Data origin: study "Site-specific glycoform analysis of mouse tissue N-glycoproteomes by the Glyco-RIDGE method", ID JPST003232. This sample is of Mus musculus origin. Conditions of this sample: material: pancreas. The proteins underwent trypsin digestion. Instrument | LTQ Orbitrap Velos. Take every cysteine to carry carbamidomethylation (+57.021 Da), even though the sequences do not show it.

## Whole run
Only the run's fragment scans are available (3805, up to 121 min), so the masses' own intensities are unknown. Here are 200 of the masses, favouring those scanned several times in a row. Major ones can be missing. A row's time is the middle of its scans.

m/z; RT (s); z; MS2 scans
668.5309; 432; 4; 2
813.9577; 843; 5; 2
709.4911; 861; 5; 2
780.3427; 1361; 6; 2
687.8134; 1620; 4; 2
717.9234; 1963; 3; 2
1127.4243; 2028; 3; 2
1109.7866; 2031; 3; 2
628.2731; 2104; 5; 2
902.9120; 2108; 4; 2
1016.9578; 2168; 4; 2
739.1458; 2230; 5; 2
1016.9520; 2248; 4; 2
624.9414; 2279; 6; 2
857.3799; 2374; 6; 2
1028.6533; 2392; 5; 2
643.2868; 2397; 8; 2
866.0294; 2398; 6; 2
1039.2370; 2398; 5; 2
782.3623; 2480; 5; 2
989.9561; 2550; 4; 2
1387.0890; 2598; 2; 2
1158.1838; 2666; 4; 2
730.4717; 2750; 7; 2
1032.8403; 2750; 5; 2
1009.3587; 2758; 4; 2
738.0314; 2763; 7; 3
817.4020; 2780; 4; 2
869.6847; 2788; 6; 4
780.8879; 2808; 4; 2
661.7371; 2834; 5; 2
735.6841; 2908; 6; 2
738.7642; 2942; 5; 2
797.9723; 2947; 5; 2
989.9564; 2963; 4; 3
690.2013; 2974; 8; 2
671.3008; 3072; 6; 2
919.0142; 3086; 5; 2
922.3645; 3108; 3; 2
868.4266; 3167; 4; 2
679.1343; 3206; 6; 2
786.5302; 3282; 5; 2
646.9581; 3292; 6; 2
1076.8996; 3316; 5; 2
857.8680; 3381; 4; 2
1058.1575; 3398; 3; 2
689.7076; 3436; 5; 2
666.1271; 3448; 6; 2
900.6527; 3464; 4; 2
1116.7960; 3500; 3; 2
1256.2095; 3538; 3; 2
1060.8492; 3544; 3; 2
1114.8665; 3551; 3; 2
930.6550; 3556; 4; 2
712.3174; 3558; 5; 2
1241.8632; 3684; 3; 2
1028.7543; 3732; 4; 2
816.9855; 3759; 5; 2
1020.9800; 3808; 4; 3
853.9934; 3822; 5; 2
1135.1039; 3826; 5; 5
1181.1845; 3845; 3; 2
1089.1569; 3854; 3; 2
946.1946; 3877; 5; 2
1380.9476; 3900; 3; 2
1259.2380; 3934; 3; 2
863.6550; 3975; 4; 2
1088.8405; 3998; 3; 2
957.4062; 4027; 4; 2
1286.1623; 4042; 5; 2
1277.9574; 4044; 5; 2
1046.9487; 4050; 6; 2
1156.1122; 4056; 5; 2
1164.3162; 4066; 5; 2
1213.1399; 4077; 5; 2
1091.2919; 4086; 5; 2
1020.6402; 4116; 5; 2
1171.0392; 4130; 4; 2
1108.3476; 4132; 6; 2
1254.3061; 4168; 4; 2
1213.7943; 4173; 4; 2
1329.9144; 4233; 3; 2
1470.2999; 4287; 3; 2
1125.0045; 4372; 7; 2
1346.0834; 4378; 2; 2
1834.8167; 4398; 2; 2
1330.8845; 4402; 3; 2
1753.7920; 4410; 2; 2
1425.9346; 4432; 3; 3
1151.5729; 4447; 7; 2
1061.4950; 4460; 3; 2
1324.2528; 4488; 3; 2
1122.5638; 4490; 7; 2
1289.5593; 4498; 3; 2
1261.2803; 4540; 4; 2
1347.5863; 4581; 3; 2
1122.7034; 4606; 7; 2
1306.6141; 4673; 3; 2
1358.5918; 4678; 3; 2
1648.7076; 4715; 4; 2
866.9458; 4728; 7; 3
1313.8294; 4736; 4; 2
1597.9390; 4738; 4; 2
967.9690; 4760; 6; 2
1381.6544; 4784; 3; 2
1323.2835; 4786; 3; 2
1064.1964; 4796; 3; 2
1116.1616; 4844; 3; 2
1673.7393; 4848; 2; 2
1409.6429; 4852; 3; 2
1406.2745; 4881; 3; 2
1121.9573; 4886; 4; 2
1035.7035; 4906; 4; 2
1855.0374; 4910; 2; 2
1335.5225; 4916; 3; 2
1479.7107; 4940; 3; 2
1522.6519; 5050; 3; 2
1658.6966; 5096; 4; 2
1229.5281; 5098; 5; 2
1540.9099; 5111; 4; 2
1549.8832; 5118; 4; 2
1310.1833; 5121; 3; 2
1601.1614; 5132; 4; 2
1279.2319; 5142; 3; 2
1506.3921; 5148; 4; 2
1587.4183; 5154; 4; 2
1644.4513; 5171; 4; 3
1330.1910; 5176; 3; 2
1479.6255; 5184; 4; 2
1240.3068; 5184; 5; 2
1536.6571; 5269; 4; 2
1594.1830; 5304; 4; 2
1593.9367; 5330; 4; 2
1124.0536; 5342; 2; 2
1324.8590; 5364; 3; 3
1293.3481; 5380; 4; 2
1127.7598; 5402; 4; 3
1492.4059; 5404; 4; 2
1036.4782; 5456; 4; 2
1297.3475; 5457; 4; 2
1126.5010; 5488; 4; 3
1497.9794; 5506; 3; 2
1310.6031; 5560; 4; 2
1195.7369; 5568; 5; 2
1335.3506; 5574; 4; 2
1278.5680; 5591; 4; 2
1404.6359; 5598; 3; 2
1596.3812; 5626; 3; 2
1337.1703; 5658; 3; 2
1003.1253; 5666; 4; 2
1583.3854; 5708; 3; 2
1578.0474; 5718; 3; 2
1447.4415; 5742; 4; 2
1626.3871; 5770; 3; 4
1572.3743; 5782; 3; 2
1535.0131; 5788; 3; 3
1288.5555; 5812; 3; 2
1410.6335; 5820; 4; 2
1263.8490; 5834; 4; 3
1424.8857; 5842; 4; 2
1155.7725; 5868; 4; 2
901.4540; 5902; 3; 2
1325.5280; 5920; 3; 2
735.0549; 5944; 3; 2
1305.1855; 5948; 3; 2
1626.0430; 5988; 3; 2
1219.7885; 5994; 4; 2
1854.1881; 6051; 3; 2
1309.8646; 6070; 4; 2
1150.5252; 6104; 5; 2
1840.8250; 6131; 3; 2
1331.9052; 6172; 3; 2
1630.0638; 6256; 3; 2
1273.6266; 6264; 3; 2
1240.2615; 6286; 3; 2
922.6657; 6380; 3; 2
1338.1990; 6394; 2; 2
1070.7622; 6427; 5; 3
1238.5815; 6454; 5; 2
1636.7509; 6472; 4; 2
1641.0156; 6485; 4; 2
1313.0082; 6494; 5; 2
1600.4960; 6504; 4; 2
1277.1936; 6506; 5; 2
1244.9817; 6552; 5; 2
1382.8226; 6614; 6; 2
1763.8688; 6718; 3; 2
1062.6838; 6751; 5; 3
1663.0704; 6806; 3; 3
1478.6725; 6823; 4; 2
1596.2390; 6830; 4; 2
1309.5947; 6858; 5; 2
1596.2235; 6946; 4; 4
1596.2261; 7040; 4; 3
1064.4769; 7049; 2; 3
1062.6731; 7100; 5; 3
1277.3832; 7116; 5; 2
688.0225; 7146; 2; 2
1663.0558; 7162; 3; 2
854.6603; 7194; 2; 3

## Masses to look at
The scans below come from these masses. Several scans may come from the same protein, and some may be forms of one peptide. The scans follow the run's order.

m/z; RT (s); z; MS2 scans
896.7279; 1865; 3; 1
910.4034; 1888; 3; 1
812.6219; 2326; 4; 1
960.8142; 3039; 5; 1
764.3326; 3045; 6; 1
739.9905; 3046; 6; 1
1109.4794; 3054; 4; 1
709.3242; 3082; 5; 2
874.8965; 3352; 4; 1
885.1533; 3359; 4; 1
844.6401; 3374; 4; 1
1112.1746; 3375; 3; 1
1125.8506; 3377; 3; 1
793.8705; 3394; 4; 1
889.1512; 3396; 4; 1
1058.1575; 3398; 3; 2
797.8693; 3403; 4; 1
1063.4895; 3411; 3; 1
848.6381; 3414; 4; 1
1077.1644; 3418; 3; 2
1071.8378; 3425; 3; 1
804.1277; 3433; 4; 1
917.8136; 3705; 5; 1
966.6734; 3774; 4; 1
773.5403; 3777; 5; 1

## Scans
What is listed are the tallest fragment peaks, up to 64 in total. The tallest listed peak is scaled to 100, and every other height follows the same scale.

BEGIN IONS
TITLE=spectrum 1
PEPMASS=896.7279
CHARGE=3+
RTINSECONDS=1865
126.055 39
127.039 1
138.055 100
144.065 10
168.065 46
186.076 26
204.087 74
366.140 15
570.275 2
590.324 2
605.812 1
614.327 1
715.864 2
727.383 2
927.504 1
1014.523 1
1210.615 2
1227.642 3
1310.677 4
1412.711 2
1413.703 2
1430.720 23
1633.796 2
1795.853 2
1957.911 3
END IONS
Interpretation: VN[Glycan:HexNAc4Hex4]SSLHSQISR
Estimated confidence: very likely, 90%
Next best: none close
Protein: Laminin subunit gamma-1 (Lamc1, P02468)
What each peak is: 138.055 -> ox HexNAc fragment | 144.065 -> ox HexNAc fragment | 168.065 -> ox HexNAc-2H2O | 186.076 -> ox HexNAc-H2O | 204.087 -> ox HexNAc | 366.140 -> ox HexHexNAc | 590.324 -> y5+ | 614.327 -> Y0++ | 715.864 -> Y1++ | 727.383 -> y6+ | 927.504 -> y8+ | 1014.523 -> y9+ | 1227.642 -> Y0+ | 1430.720 -> Y1+ | 1633.796 -> Y2+ | 1795.853 -> Y3+ | 1957.911 -> Y4+

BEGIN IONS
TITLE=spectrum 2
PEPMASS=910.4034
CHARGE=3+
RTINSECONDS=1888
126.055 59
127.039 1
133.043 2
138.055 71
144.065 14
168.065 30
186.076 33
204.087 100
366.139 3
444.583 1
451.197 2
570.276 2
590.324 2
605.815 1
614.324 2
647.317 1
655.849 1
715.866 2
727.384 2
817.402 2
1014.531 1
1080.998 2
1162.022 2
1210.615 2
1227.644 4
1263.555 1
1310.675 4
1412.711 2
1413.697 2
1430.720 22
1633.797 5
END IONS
Interpretation: VN[Glycan:HexNAc5Hex3]SSLHSQISR
Estimated confidence: very likely, 90%
Next best: none close
Protein: Laminin subunit gamma-1 (Lamc1, P02468)
What each peak is: 138.055 -> ox HexNAc fragment | 144.065 -> ox HexNAc fragment | 168.065 -> ox HexNAc-2H2O | 186.076 -> ox HexNAc-H2O | 204.087 -> ox HexNAc | 366.139 -> ox HexHexNAc | 590.324 -> y5+ | 614.324 -> Y0++ | 715.866 -> Y1++ | 727.384 -> y6+ | 817.402 -> Y2++ | 1014.531 -> y9+ | 1227.644 -> Y0+ | 1430.720 -> Y1+ | 1633.797 -> Y2+

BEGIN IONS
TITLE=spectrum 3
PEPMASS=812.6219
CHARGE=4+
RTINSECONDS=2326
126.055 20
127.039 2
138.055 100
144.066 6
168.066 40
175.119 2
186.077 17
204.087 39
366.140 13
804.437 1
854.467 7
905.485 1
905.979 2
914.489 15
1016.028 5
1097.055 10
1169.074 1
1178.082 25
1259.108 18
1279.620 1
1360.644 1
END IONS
Interpretation: unassigned

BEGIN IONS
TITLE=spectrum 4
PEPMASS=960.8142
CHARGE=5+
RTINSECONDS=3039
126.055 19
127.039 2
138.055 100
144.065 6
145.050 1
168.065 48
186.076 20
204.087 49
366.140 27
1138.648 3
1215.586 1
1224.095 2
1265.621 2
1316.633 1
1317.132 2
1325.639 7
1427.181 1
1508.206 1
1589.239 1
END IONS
Interpretation: unidentified

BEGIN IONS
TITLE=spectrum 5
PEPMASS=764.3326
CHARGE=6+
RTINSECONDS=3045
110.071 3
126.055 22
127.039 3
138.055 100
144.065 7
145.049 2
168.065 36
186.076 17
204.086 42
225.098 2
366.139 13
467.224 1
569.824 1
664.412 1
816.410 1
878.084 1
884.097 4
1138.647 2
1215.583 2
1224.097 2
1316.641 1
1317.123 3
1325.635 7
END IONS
Interpretation: HSIEHFNNNTDHSHLFTLRK with an N-glycan of about 2134 Da, composition not settled
Estimated confidence: very likely, 90%
Next best: none close
Protein: Kininogen-1 (Kng1, O08677)
What each peak is: 110.071 -> Imm-H | 138.055 -> ox HexNAc fragment | 144.065 -> ox HexNAc fragment | 168.065 -> ox HexNAc-2H2O | 186.076 -> ox HexNAc-H2O | 204.086 -> ox HexNAc | 225.098 -> b2+ | 366.139 -> ox HexHexNAc | 467.224 -> b4+ | 569.824 -> y9++ | 664.412 -> y5+ | 816.410 -> Y0+++ | 884.097 -> Y1+++ | 1138.647 -> y9+ | 1224.097 -> Y0++ | 1325.635 -> Y1++

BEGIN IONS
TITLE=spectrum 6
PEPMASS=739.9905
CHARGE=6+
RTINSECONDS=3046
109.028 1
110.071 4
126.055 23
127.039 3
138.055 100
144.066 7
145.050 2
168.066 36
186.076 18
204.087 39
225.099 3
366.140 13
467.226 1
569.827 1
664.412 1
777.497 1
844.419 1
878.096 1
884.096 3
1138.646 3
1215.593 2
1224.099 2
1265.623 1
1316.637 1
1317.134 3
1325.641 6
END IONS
Interpretation: HSIEHFNN[Glycan:HexNAc5Hex6]NTDHSHLFTLRK
Estimated confidence: very likely, 90%
Next best: none close
Protein: Kininogen-1 (Kng1, O08677)
What each peak is: 110.071 -> Imm-H | 138.055 -> ox HexNAc fragment | 144.066 -> ox HexNAc fragment | 168.066 -> ox HexNAc-2H2O | 186.076 -> ox HexNAc-H2O | 204.087 -> ox HexNAc | 225.099 -> b2+ | 366.140 -> ox HexHexNAc | 467.226 -> b4+ | 569.827 -> y9++ | 664.412 -> y5+ | 777.497 -> y6+ | 884.096 -> Y1+++ | 1138.646 -> y9+ | 1224.099 -> Y0++ | 1325.641 -> Y1++

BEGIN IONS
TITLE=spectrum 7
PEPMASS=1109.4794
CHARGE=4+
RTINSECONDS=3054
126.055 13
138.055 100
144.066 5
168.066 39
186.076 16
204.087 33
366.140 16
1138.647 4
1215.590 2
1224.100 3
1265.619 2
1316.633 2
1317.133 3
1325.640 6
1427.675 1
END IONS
Interpretation: no confident match

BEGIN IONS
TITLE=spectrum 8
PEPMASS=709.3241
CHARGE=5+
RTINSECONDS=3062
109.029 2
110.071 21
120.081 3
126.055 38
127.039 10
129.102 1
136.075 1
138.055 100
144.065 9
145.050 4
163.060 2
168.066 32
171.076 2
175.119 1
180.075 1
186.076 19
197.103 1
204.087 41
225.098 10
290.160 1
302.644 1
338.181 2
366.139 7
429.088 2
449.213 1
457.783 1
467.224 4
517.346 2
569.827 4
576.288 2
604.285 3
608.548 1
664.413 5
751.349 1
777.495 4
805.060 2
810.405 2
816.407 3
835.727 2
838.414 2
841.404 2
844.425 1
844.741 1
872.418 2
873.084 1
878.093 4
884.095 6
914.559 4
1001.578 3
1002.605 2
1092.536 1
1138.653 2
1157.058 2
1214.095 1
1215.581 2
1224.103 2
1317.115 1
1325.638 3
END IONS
Interpretation: HSIEHFNN[Glycan:HexNAc3Hex3]NTDHSHLFTLRK
Estimated confidence: very likely, 90%
Next best: none close
Protein: Kininogen-1 (Kng1, O08677)
What each peak is: 110.071 -> Imm-H | 120.081 -> Imm-F | 129.102 -> y1-H2O+ | 138.055 -> ox HexNAc fragment | 144.065 -> ox HexNAc fragment | 168.066 -> ox HexNAc-2H2O | 186.076 -> ox HexNAc-H2O | 197.103 -> a2+ | 204.087 -> ox HexNAc | 225.098 -> b2+ | 302.644 -> b5++ | 338.181 -> b3+ | 366.139 -> ox HexHexNAc | 449.213 -> b4-H2O+ | 457.783 -> y7++ | 467.224 -> b4+ | 517.346 -> y4+ | 569.827 -> y9++ | 576.288 -> a5+ | 604.285 -> b5+ | 664.413 -> y5+ | 751.349 -> b6+ | 777.495 -> y6+ | 816.407 -> Y0+++ | 884.095 -> Y1+++ | 914.559 -> y7+ | 1001.578 -> y8+ | 1138.653 -> y9+ | 1224.103 -> Y0++ | 1325.638 -> Y1++

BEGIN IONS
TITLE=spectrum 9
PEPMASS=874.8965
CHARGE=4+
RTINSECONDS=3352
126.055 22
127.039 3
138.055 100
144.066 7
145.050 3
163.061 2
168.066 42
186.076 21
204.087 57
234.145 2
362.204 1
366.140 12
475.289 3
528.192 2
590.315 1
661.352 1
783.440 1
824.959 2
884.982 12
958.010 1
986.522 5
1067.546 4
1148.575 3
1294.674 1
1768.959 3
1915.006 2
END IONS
Interpretation: LHRLN[Glycan:HexNAc4Hex6Fuc1]ASIADLQSK
Estimated confidence: very likely, 90%
Next best: none close
Protein: Laminin subunit alpha-5 (Lama5, Q61001)
What each peak is: 138.055 -> ox HexNAc fragment | 144.066 -> ox HexNAc fragment | 168.066 -> ox HexNAc-2H2O | 186.076 -> ox HexNAc-H2O | 204.087 -> ox HexNAc | 234.145 -> y2+ | 362.204 -> y3+ | 366.140 -> ox HexHexNAc | 475.289 -> y4+ | 528.192 -> ox Hex2HexNAc | 590.315 -> y5+ | 661.352 -> y6+ | 783.440 -> Y0++ | 884.982 -> Y1++ | 958.010 -> Y1+Fuc++ | 986.522 -> Y2++ | 1067.546 -> Y3++ | 1148.575 -> Y4++ | 1768.959 -> Y1+ | 1915.006 -> Y1+Fuc+

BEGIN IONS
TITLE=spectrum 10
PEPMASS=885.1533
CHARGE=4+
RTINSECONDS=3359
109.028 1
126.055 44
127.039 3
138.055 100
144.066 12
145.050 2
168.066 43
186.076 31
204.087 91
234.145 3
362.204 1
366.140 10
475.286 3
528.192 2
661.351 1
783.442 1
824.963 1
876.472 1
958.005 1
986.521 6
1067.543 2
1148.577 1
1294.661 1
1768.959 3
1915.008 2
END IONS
Interpretation: LHRLN[Glycan:HexNAc5Hex5Fuc1]ASIADLQSK
Estimated confidence: very likely, 90%
Next best: none close
Protein: Laminin subunit alpha-5 (Lama5, Q61001)
What each peak is: 138.055 -> ox HexNAc fragment | 144.066 -> ox HexNAc fragment | 168.066 -> ox HexNAc-2H2O | 186.076 -> ox HexNAc-H2O | 204.087 -> ox HexNAc | 234.145 -> y2+ | 362.204 -> y3+ | 366.140 -> ox HexHexNAc | 475.286 -> y4+ | 528.192 -> ox Hex2HexNAc | 661.351 -> y6+ | 783.442 -> Y0++ | 958.005 -> Y1+Fuc++ | 986.521 -> Y2++ | 1067.543 -> Y3++ | 1148.577 -> Y4++ | 1768.959 -> Y1+ | 1915.008 -> Y1+Fuc+

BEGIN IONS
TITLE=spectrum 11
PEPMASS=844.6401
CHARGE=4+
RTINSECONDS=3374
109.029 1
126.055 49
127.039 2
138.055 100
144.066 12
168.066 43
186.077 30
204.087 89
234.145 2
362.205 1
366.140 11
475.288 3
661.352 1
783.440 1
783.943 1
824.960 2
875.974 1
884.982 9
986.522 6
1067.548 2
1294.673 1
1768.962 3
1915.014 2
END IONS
Interpretation: LHRLN[Glycan:HexNAc5Hex4Fuc1]ASIADLQSK
Estimated confidence: very likely, 90%
Next best: none close
Protein: Laminin subunit alpha-5 (Lama5, Q61001)
What each peak is: 138.055 -> ox HexNAc fragment | 144.066 -> ox HexNAc fragment | 168.066 -> ox HexNAc-2H2O | 186.077 -> ox HexNAc-H2O | 204.087 -> ox HexNAc | 234.145 -> y2+ | 362.205 -> y3+ | 366.140 -> ox HexHexNAc | 475.288 -> y4+ | 661.352 -> y6+ | 783.440 -> Y0++ | 783.943 -> Y0++ isotope | 884.982 -> Y1++ | 986.522 -> Y2++ | 1067.548 -> Y3++ | 1768.962 -> Y1+ | 1915.014 -> Y1+Fuc+

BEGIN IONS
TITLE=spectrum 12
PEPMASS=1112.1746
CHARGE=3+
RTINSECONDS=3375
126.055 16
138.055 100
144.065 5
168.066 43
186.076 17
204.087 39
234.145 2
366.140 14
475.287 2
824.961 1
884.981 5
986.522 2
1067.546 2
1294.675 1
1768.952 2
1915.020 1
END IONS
Interpretation: no reliable match

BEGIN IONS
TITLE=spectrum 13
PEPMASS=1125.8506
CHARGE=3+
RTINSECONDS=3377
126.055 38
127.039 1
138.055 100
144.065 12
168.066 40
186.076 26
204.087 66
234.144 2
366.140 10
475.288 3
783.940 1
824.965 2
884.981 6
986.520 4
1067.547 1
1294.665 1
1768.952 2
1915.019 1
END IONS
Interpretation: no peptide assigned

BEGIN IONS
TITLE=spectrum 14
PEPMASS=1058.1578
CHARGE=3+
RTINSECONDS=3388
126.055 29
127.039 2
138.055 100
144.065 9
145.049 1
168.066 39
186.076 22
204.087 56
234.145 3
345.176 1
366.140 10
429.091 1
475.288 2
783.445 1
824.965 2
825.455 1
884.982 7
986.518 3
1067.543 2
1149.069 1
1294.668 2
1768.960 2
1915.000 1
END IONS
Interpretation: unassigned

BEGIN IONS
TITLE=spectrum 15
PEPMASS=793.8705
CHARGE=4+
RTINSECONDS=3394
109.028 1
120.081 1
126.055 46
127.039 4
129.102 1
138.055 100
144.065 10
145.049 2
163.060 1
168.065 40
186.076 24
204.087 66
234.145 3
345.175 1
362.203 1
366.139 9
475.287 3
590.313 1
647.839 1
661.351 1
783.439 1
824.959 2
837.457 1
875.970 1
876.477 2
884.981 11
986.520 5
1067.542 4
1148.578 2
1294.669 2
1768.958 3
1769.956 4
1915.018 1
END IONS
Interpretation: LHRLN[Glycan:HexNAc4Hex4Fuc1]ASIADLQSK
Estimated confidence: very likely, 90%
Next best: none close
Protein: Laminin subunit alpha-5 (Lama5, Q61001)
What each peak is: 129.102 -> y1-H2O+ | 138.055 -> ox HexNAc fragment | 144.065 -> ox HexNAc fragment | 168.065 -> ox HexNAc-2H2O | 186.076 -> ox HexNAc-H2O | 204.087 -> ox HexNAc | 234.145 -> y2+ | 345.175 -> y3-NH3+ | 362.203 -> y3+ | 366.139 -> ox HexHexNAc | 475.287 -> y4+ | 590.313 -> y5+ | 661.351 -> y6+ | 783.439 -> Y0++ | 884.981 -> Y1++ | 986.520 -> Y2++ | 1067.542 -> Y3++ | 1148.578 -> Y4++ | 1768.958 -> Y1+ | 1769.956 -> Y1+ isotope | 1915.018 -> Y1+Fuc+

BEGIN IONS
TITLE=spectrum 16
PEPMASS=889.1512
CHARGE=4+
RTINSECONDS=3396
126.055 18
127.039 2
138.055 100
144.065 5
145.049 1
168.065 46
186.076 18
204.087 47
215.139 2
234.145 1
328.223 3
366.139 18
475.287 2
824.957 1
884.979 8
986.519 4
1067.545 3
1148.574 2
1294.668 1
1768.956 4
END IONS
Interpretation: unknown

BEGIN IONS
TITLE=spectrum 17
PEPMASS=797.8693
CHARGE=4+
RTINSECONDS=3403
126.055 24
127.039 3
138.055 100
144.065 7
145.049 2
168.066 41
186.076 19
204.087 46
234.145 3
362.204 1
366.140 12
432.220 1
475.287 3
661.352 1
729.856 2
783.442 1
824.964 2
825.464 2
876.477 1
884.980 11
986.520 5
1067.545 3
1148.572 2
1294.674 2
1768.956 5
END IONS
Interpretation: LHRLN[Glycan:HexNAc4Hex5]ASIADLQSK
Estimated confidence: very likely, 90%
Next best: none close
Protein: Laminin subunit alpha-5 (Lama5, Q61001)
What each peak is: 138.055 -> ox HexNAc fragment | 144.065 -> ox HexNAc fragment | 168.066 -> ox HexNAc-2H2O | 186.076 -> ox HexNAc-H2O | 204.087 -> ox HexNAc | 234.145 -> y2+ | 362.204 -> y3+ | 366.140 -> ox HexHexNAc | 475.287 -> y4+ | 661.352 -> y6+ | 783.442 -> Y0++ | 884.980 -> Y1++ | 986.520 -> Y2++ | 1067.545 -> Y3++ | 1148.572 -> Y4++ | 1768.956 -> Y1+

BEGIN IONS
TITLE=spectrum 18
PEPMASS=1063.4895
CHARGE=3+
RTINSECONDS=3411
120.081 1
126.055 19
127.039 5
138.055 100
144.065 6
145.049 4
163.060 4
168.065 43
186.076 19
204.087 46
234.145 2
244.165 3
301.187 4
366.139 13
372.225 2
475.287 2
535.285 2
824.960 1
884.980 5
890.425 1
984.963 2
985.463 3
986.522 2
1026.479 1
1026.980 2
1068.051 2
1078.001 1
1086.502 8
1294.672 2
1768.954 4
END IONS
Interpretation: no peptide assigned

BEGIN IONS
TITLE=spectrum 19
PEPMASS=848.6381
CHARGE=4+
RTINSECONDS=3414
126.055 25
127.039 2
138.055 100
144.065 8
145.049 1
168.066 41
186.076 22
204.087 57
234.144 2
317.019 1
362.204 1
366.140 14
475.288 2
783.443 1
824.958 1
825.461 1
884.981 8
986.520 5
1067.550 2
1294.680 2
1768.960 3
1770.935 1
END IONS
Interpretation: LHRLN[Glycan:HexNAc5Hex5]ASIADLQSK
Estimated confidence: very likely, 90%
Next best: none close
Protein: Laminin subunit alpha-5 (Lama5, Q61001)
What each peak is: 138.055 -> ox HexNAc fragment | 144.065 -> ox HexNAc fragment | 168.066 -> ox HexNAc-2H2O | 186.076 -> ox HexNAc-H2O | 204.087 -> ox HexNAc | 234.144 -> y2+ | 362.204 -> y3+ | 366.140 -> ox HexHexNAc | 475.288 -> y4+ | 783.443 -> Y0++ | 884.981 -> Y1++ | 986.520 -> Y2++ | 1067.550 -> Y3++ | 1768.960 -> Y1+

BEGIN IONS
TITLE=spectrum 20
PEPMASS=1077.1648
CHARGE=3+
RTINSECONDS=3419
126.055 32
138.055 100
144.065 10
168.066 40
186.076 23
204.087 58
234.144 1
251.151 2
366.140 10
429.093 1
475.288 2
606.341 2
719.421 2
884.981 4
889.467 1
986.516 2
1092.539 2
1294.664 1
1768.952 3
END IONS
Interpretation: LHRLN[Glycan:HexNAc5Hex4]ASIADLQSK
Estimated confidence: very likely, 90%
Next best: none close
Protein: Laminin subunit alpha-5 (Lama5, Q61001)
What each peak is: 138.055 -> ox HexNAc fragment | 144.065 -> ox HexNAc fragment | 168.066 -> ox HexNAc-2H2O | 186.076 -> ox HexNAc-H2O | 204.087 -> ox HexNAc | 234.144 -> y2+ | 251.151 -> b2+ | 366.140 -> ox HexHexNAc | 475.288 -> y4+ | 884.981 -> Y1++ | 986.516 -> Y2++ | 1768.952 -> Y1+

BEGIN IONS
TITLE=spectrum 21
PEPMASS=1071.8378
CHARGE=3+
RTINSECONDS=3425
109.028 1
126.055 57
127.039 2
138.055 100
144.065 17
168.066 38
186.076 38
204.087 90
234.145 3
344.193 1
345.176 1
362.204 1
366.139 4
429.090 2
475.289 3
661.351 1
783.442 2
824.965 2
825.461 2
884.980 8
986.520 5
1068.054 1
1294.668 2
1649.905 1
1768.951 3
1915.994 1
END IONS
Interpretation: LHRLNASIADLQSK, glycosylated (about 1648 Da of glycan, composition uncertain)
Estimated confidence: very likely, 90%
Next best: none close
Protein: Laminin subunit alpha-5 (Lama5, Q61001)
What each peak is: 138.055 -> ox HexNAc fragment | 144.065 -> ox HexNAc fragment | 168.066 -> ox HexNAc-2H2O | 186.076 -> ox HexNAc-H2O | 204.087 -> ox HexNAc | 234.145 -> y2+ | 344.193 -> y3-H2O+ | 345.176 -> y3-NH3+ | 362.204 -> y3+ | 366.139 -> ox HexHexNAc | 475.289 -> y4+ | 661.351 -> y6+ | 783.442 -> Y0++ | 884.980 -> Y1++ | 986.520 -> Y2++ | 1768.951 -> Y1+

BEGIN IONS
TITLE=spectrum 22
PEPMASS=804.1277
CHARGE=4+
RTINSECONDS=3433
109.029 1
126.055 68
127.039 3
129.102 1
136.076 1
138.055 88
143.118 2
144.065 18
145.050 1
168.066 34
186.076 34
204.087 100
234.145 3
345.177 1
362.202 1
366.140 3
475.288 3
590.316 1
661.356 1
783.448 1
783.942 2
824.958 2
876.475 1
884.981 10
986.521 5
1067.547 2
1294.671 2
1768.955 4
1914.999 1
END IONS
Interpretation: LHRLN[Glycan:HexNAc5Hex3Fuc1]ASIADLQSK
Estimated confidence: very likely, 90%
Next best: none close
Protein: Laminin subunit alpha-5 (Lama5, Q61001)
What each peak is: 129.102 -> y1-H2O+ | 138.055 -> ox HexNAc fragment | 144.065 -> ox HexNAc fragment | 168.066 -> ox HexNAc-2H2O | 186.076 -> ox HexNAc-H2O | 204.087 -> ox HexNAc | 234.145 -> y2+ | 345.177 -> y3-NH3+ | 362.202 -> y3+ | 366.140 -> ox HexHexNAc | 475.288 -> y4+ | 590.316 -> y5+ | 661.356 -> y6+ | 783.448 -> Y0++ | 884.981 -> Y1++ | 986.521 -> Y2++ | 1067.547 -> Y3++ | 1768.955 -> Y1+ | 1914.999 -> Y1+Fuc+

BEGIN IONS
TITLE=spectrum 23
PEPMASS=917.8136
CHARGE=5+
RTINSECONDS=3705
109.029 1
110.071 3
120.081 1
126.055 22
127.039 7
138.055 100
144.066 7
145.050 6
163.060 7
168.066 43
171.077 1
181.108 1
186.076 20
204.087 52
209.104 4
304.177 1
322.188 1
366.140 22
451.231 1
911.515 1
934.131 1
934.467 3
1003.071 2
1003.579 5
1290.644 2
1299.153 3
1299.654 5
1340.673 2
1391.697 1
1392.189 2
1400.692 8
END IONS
Interpretation: no confident match

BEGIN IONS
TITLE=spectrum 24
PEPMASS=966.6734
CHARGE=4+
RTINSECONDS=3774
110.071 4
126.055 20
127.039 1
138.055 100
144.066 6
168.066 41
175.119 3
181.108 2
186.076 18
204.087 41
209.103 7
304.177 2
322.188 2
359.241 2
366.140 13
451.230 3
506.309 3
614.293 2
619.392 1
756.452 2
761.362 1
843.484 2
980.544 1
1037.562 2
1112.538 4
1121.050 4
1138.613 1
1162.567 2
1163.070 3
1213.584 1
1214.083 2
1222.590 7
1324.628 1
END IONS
Interpretation: HAIEYFNN[Glycan:HexNAc4Hex5]NTGHSHLFALR
Estimated confidence: very likely, 90%
Next best: none close
Protein: HMW kininogen-II (Kng2, Q6S9I3)
What each peak is: 110.071 -> Imm-H | 138.055 -> ox HexNAc fragment | 144.066 -> ox HexNAc fragment | 168.066 -> ox HexNAc-2H2O | 175.119 -> y1+ | 181.108 -> a2+ | 186.076 -> ox HexNAc-H2O | 204.087 -> ox HexNAc | 209.103 -> b2+ | 304.177 -> b3-H2O+ | 322.188 -> b3+ | 359.241 -> y3+ | 366.140 -> ox HexHexNAc | 451.230 -> b4+ | 506.309 -> y4+ | 614.293 -> b5+ | 619.392 -> y5+ | 756.452 -> y6+ | 761.362 -> b6+ | 843.484 -> y7+ | 980.544 -> y8+ | 1037.562 -> y9+ | 1121.050 -> Y0++ | 1138.613 -> y10+ | 1222.590 -> Y1++

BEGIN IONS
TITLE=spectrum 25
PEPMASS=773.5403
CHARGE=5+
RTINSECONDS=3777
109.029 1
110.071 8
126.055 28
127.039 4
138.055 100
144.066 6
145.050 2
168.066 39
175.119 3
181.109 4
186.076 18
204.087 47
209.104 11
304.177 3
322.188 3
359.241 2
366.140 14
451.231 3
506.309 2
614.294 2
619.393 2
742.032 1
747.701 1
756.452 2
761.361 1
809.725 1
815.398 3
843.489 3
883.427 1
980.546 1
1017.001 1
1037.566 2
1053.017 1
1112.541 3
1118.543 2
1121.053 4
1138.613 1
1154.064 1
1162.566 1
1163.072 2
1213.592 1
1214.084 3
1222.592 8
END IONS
Interpretation: HAIEYFNN[Glycan:HexNAc4Hex5]NTGHSHLFALR
Estimated confidence: very likely, 90%
Next best: none close
Protein: HMW kininogen-II (Kng2, Q6S9I3)
What each peak is: 110.071 -> Imm-H | 138.055 -> ox HexNAc fragment | 144.066 -> ox HexNAc fragment | 168.066 -> ox HexNAc-2H2O | 175.119 -> y1+ | 181.109 -> a2+ | 186.076 -> ox HexNAc-H2O | 204.087 -> ox HexNAc | 209.104 -> b2+ | 304.177 -> b3-H2O+ | 322.188 -> b3+ | 359.241 -> y3+ | 366.140 -> ox HexHexNAc | 451.231 -> b4+ | 506.309 -> y4+ | 614.294 -> b5+ | 619.393 -> y5+ | 747.701 -> Y0+++ | 756.452 -> y6+ | 761.361 -> b6+ | 815.398 -> Y1+++ | 843.489 -> y7+ | 980.546 -> y8+ | 1017.001 -> y17++ | 1037.566 -> y9+ | 1121.053 -> Y0++ | 1138.613 -> y10+ | 1222.592 -> Y1++

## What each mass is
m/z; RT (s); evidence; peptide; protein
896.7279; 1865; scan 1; VN[Glycan:HexNAc4Hex4]SSLHSQISR; Lamc1
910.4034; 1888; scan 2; VN[Glycan:HexNAc5Hex3]SSLHSQISR; Lamc1
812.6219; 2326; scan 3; unlabelled; -
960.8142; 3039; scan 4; unlabelled; -
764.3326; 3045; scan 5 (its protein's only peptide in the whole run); HSIEHFNNNTDHSHLFTLRK carrying about 2134 Da of N-glycan of unsettled composition; Kng1 (rests on one peptide)
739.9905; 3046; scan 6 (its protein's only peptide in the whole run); HSIEHFNN[Glycan:HexNAc5Hex6]NTDHSHLFTLRK; Kng1 (rests on one peptide)
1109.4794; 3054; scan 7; unlabelled; -
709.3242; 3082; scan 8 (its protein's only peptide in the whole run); HSIEHFNN[Glycan:HexNAc3Hex3]NTDHSHLFTLRK; Kng1 (rests on one peptide)
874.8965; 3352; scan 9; LHRLN[Glycan:HexNAc4Hex6Fuc1]ASIADLQSK; Lama5
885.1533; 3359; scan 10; LHRLN[Glycan:HexNAc5Hex5Fuc1]ASIADLQSK; Lama5
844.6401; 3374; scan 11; LHRLN[Glycan:HexNAc5Hex4Fuc1]ASIADLQSK; Lama5
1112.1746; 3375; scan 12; unlabelled; -
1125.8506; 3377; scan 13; unlabelled; -
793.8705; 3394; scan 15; LHRLN[Glycan:HexNAc4Hex4Fuc1]ASIADLQSK; Lama5
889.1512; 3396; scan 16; unlabelled; -
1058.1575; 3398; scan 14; unlabelled; -
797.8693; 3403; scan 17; LHRLN[Glycan:HexNAc4Hex5]ASIADLQSK; Lama5
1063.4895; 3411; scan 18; unlabelled; -
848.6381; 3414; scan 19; LHRLN[Glycan:HexNAc5Hex5]ASIADLQSK; Lama5
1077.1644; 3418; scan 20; LHRLN[Glycan:HexNAc5Hex4]ASIADLQSK; Lama5
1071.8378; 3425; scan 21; LHRLNASIADLQSK, glycosylated (about 1648 Da of glycan, composition uncertain); Lama5
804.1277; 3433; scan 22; LHRLN[Glycan:HexNAc5Hex3Fuc1]ASIADLQSK; Lama5
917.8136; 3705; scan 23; unlabelled; -
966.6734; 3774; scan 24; HAIEYFNN[Glycan:HexNAc4Hex5]NTGHSHLFALR; Kng2
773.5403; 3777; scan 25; HAIEYFNN[Glycan:HexNAc4Hex5]NTGHSHLFALR; Kng2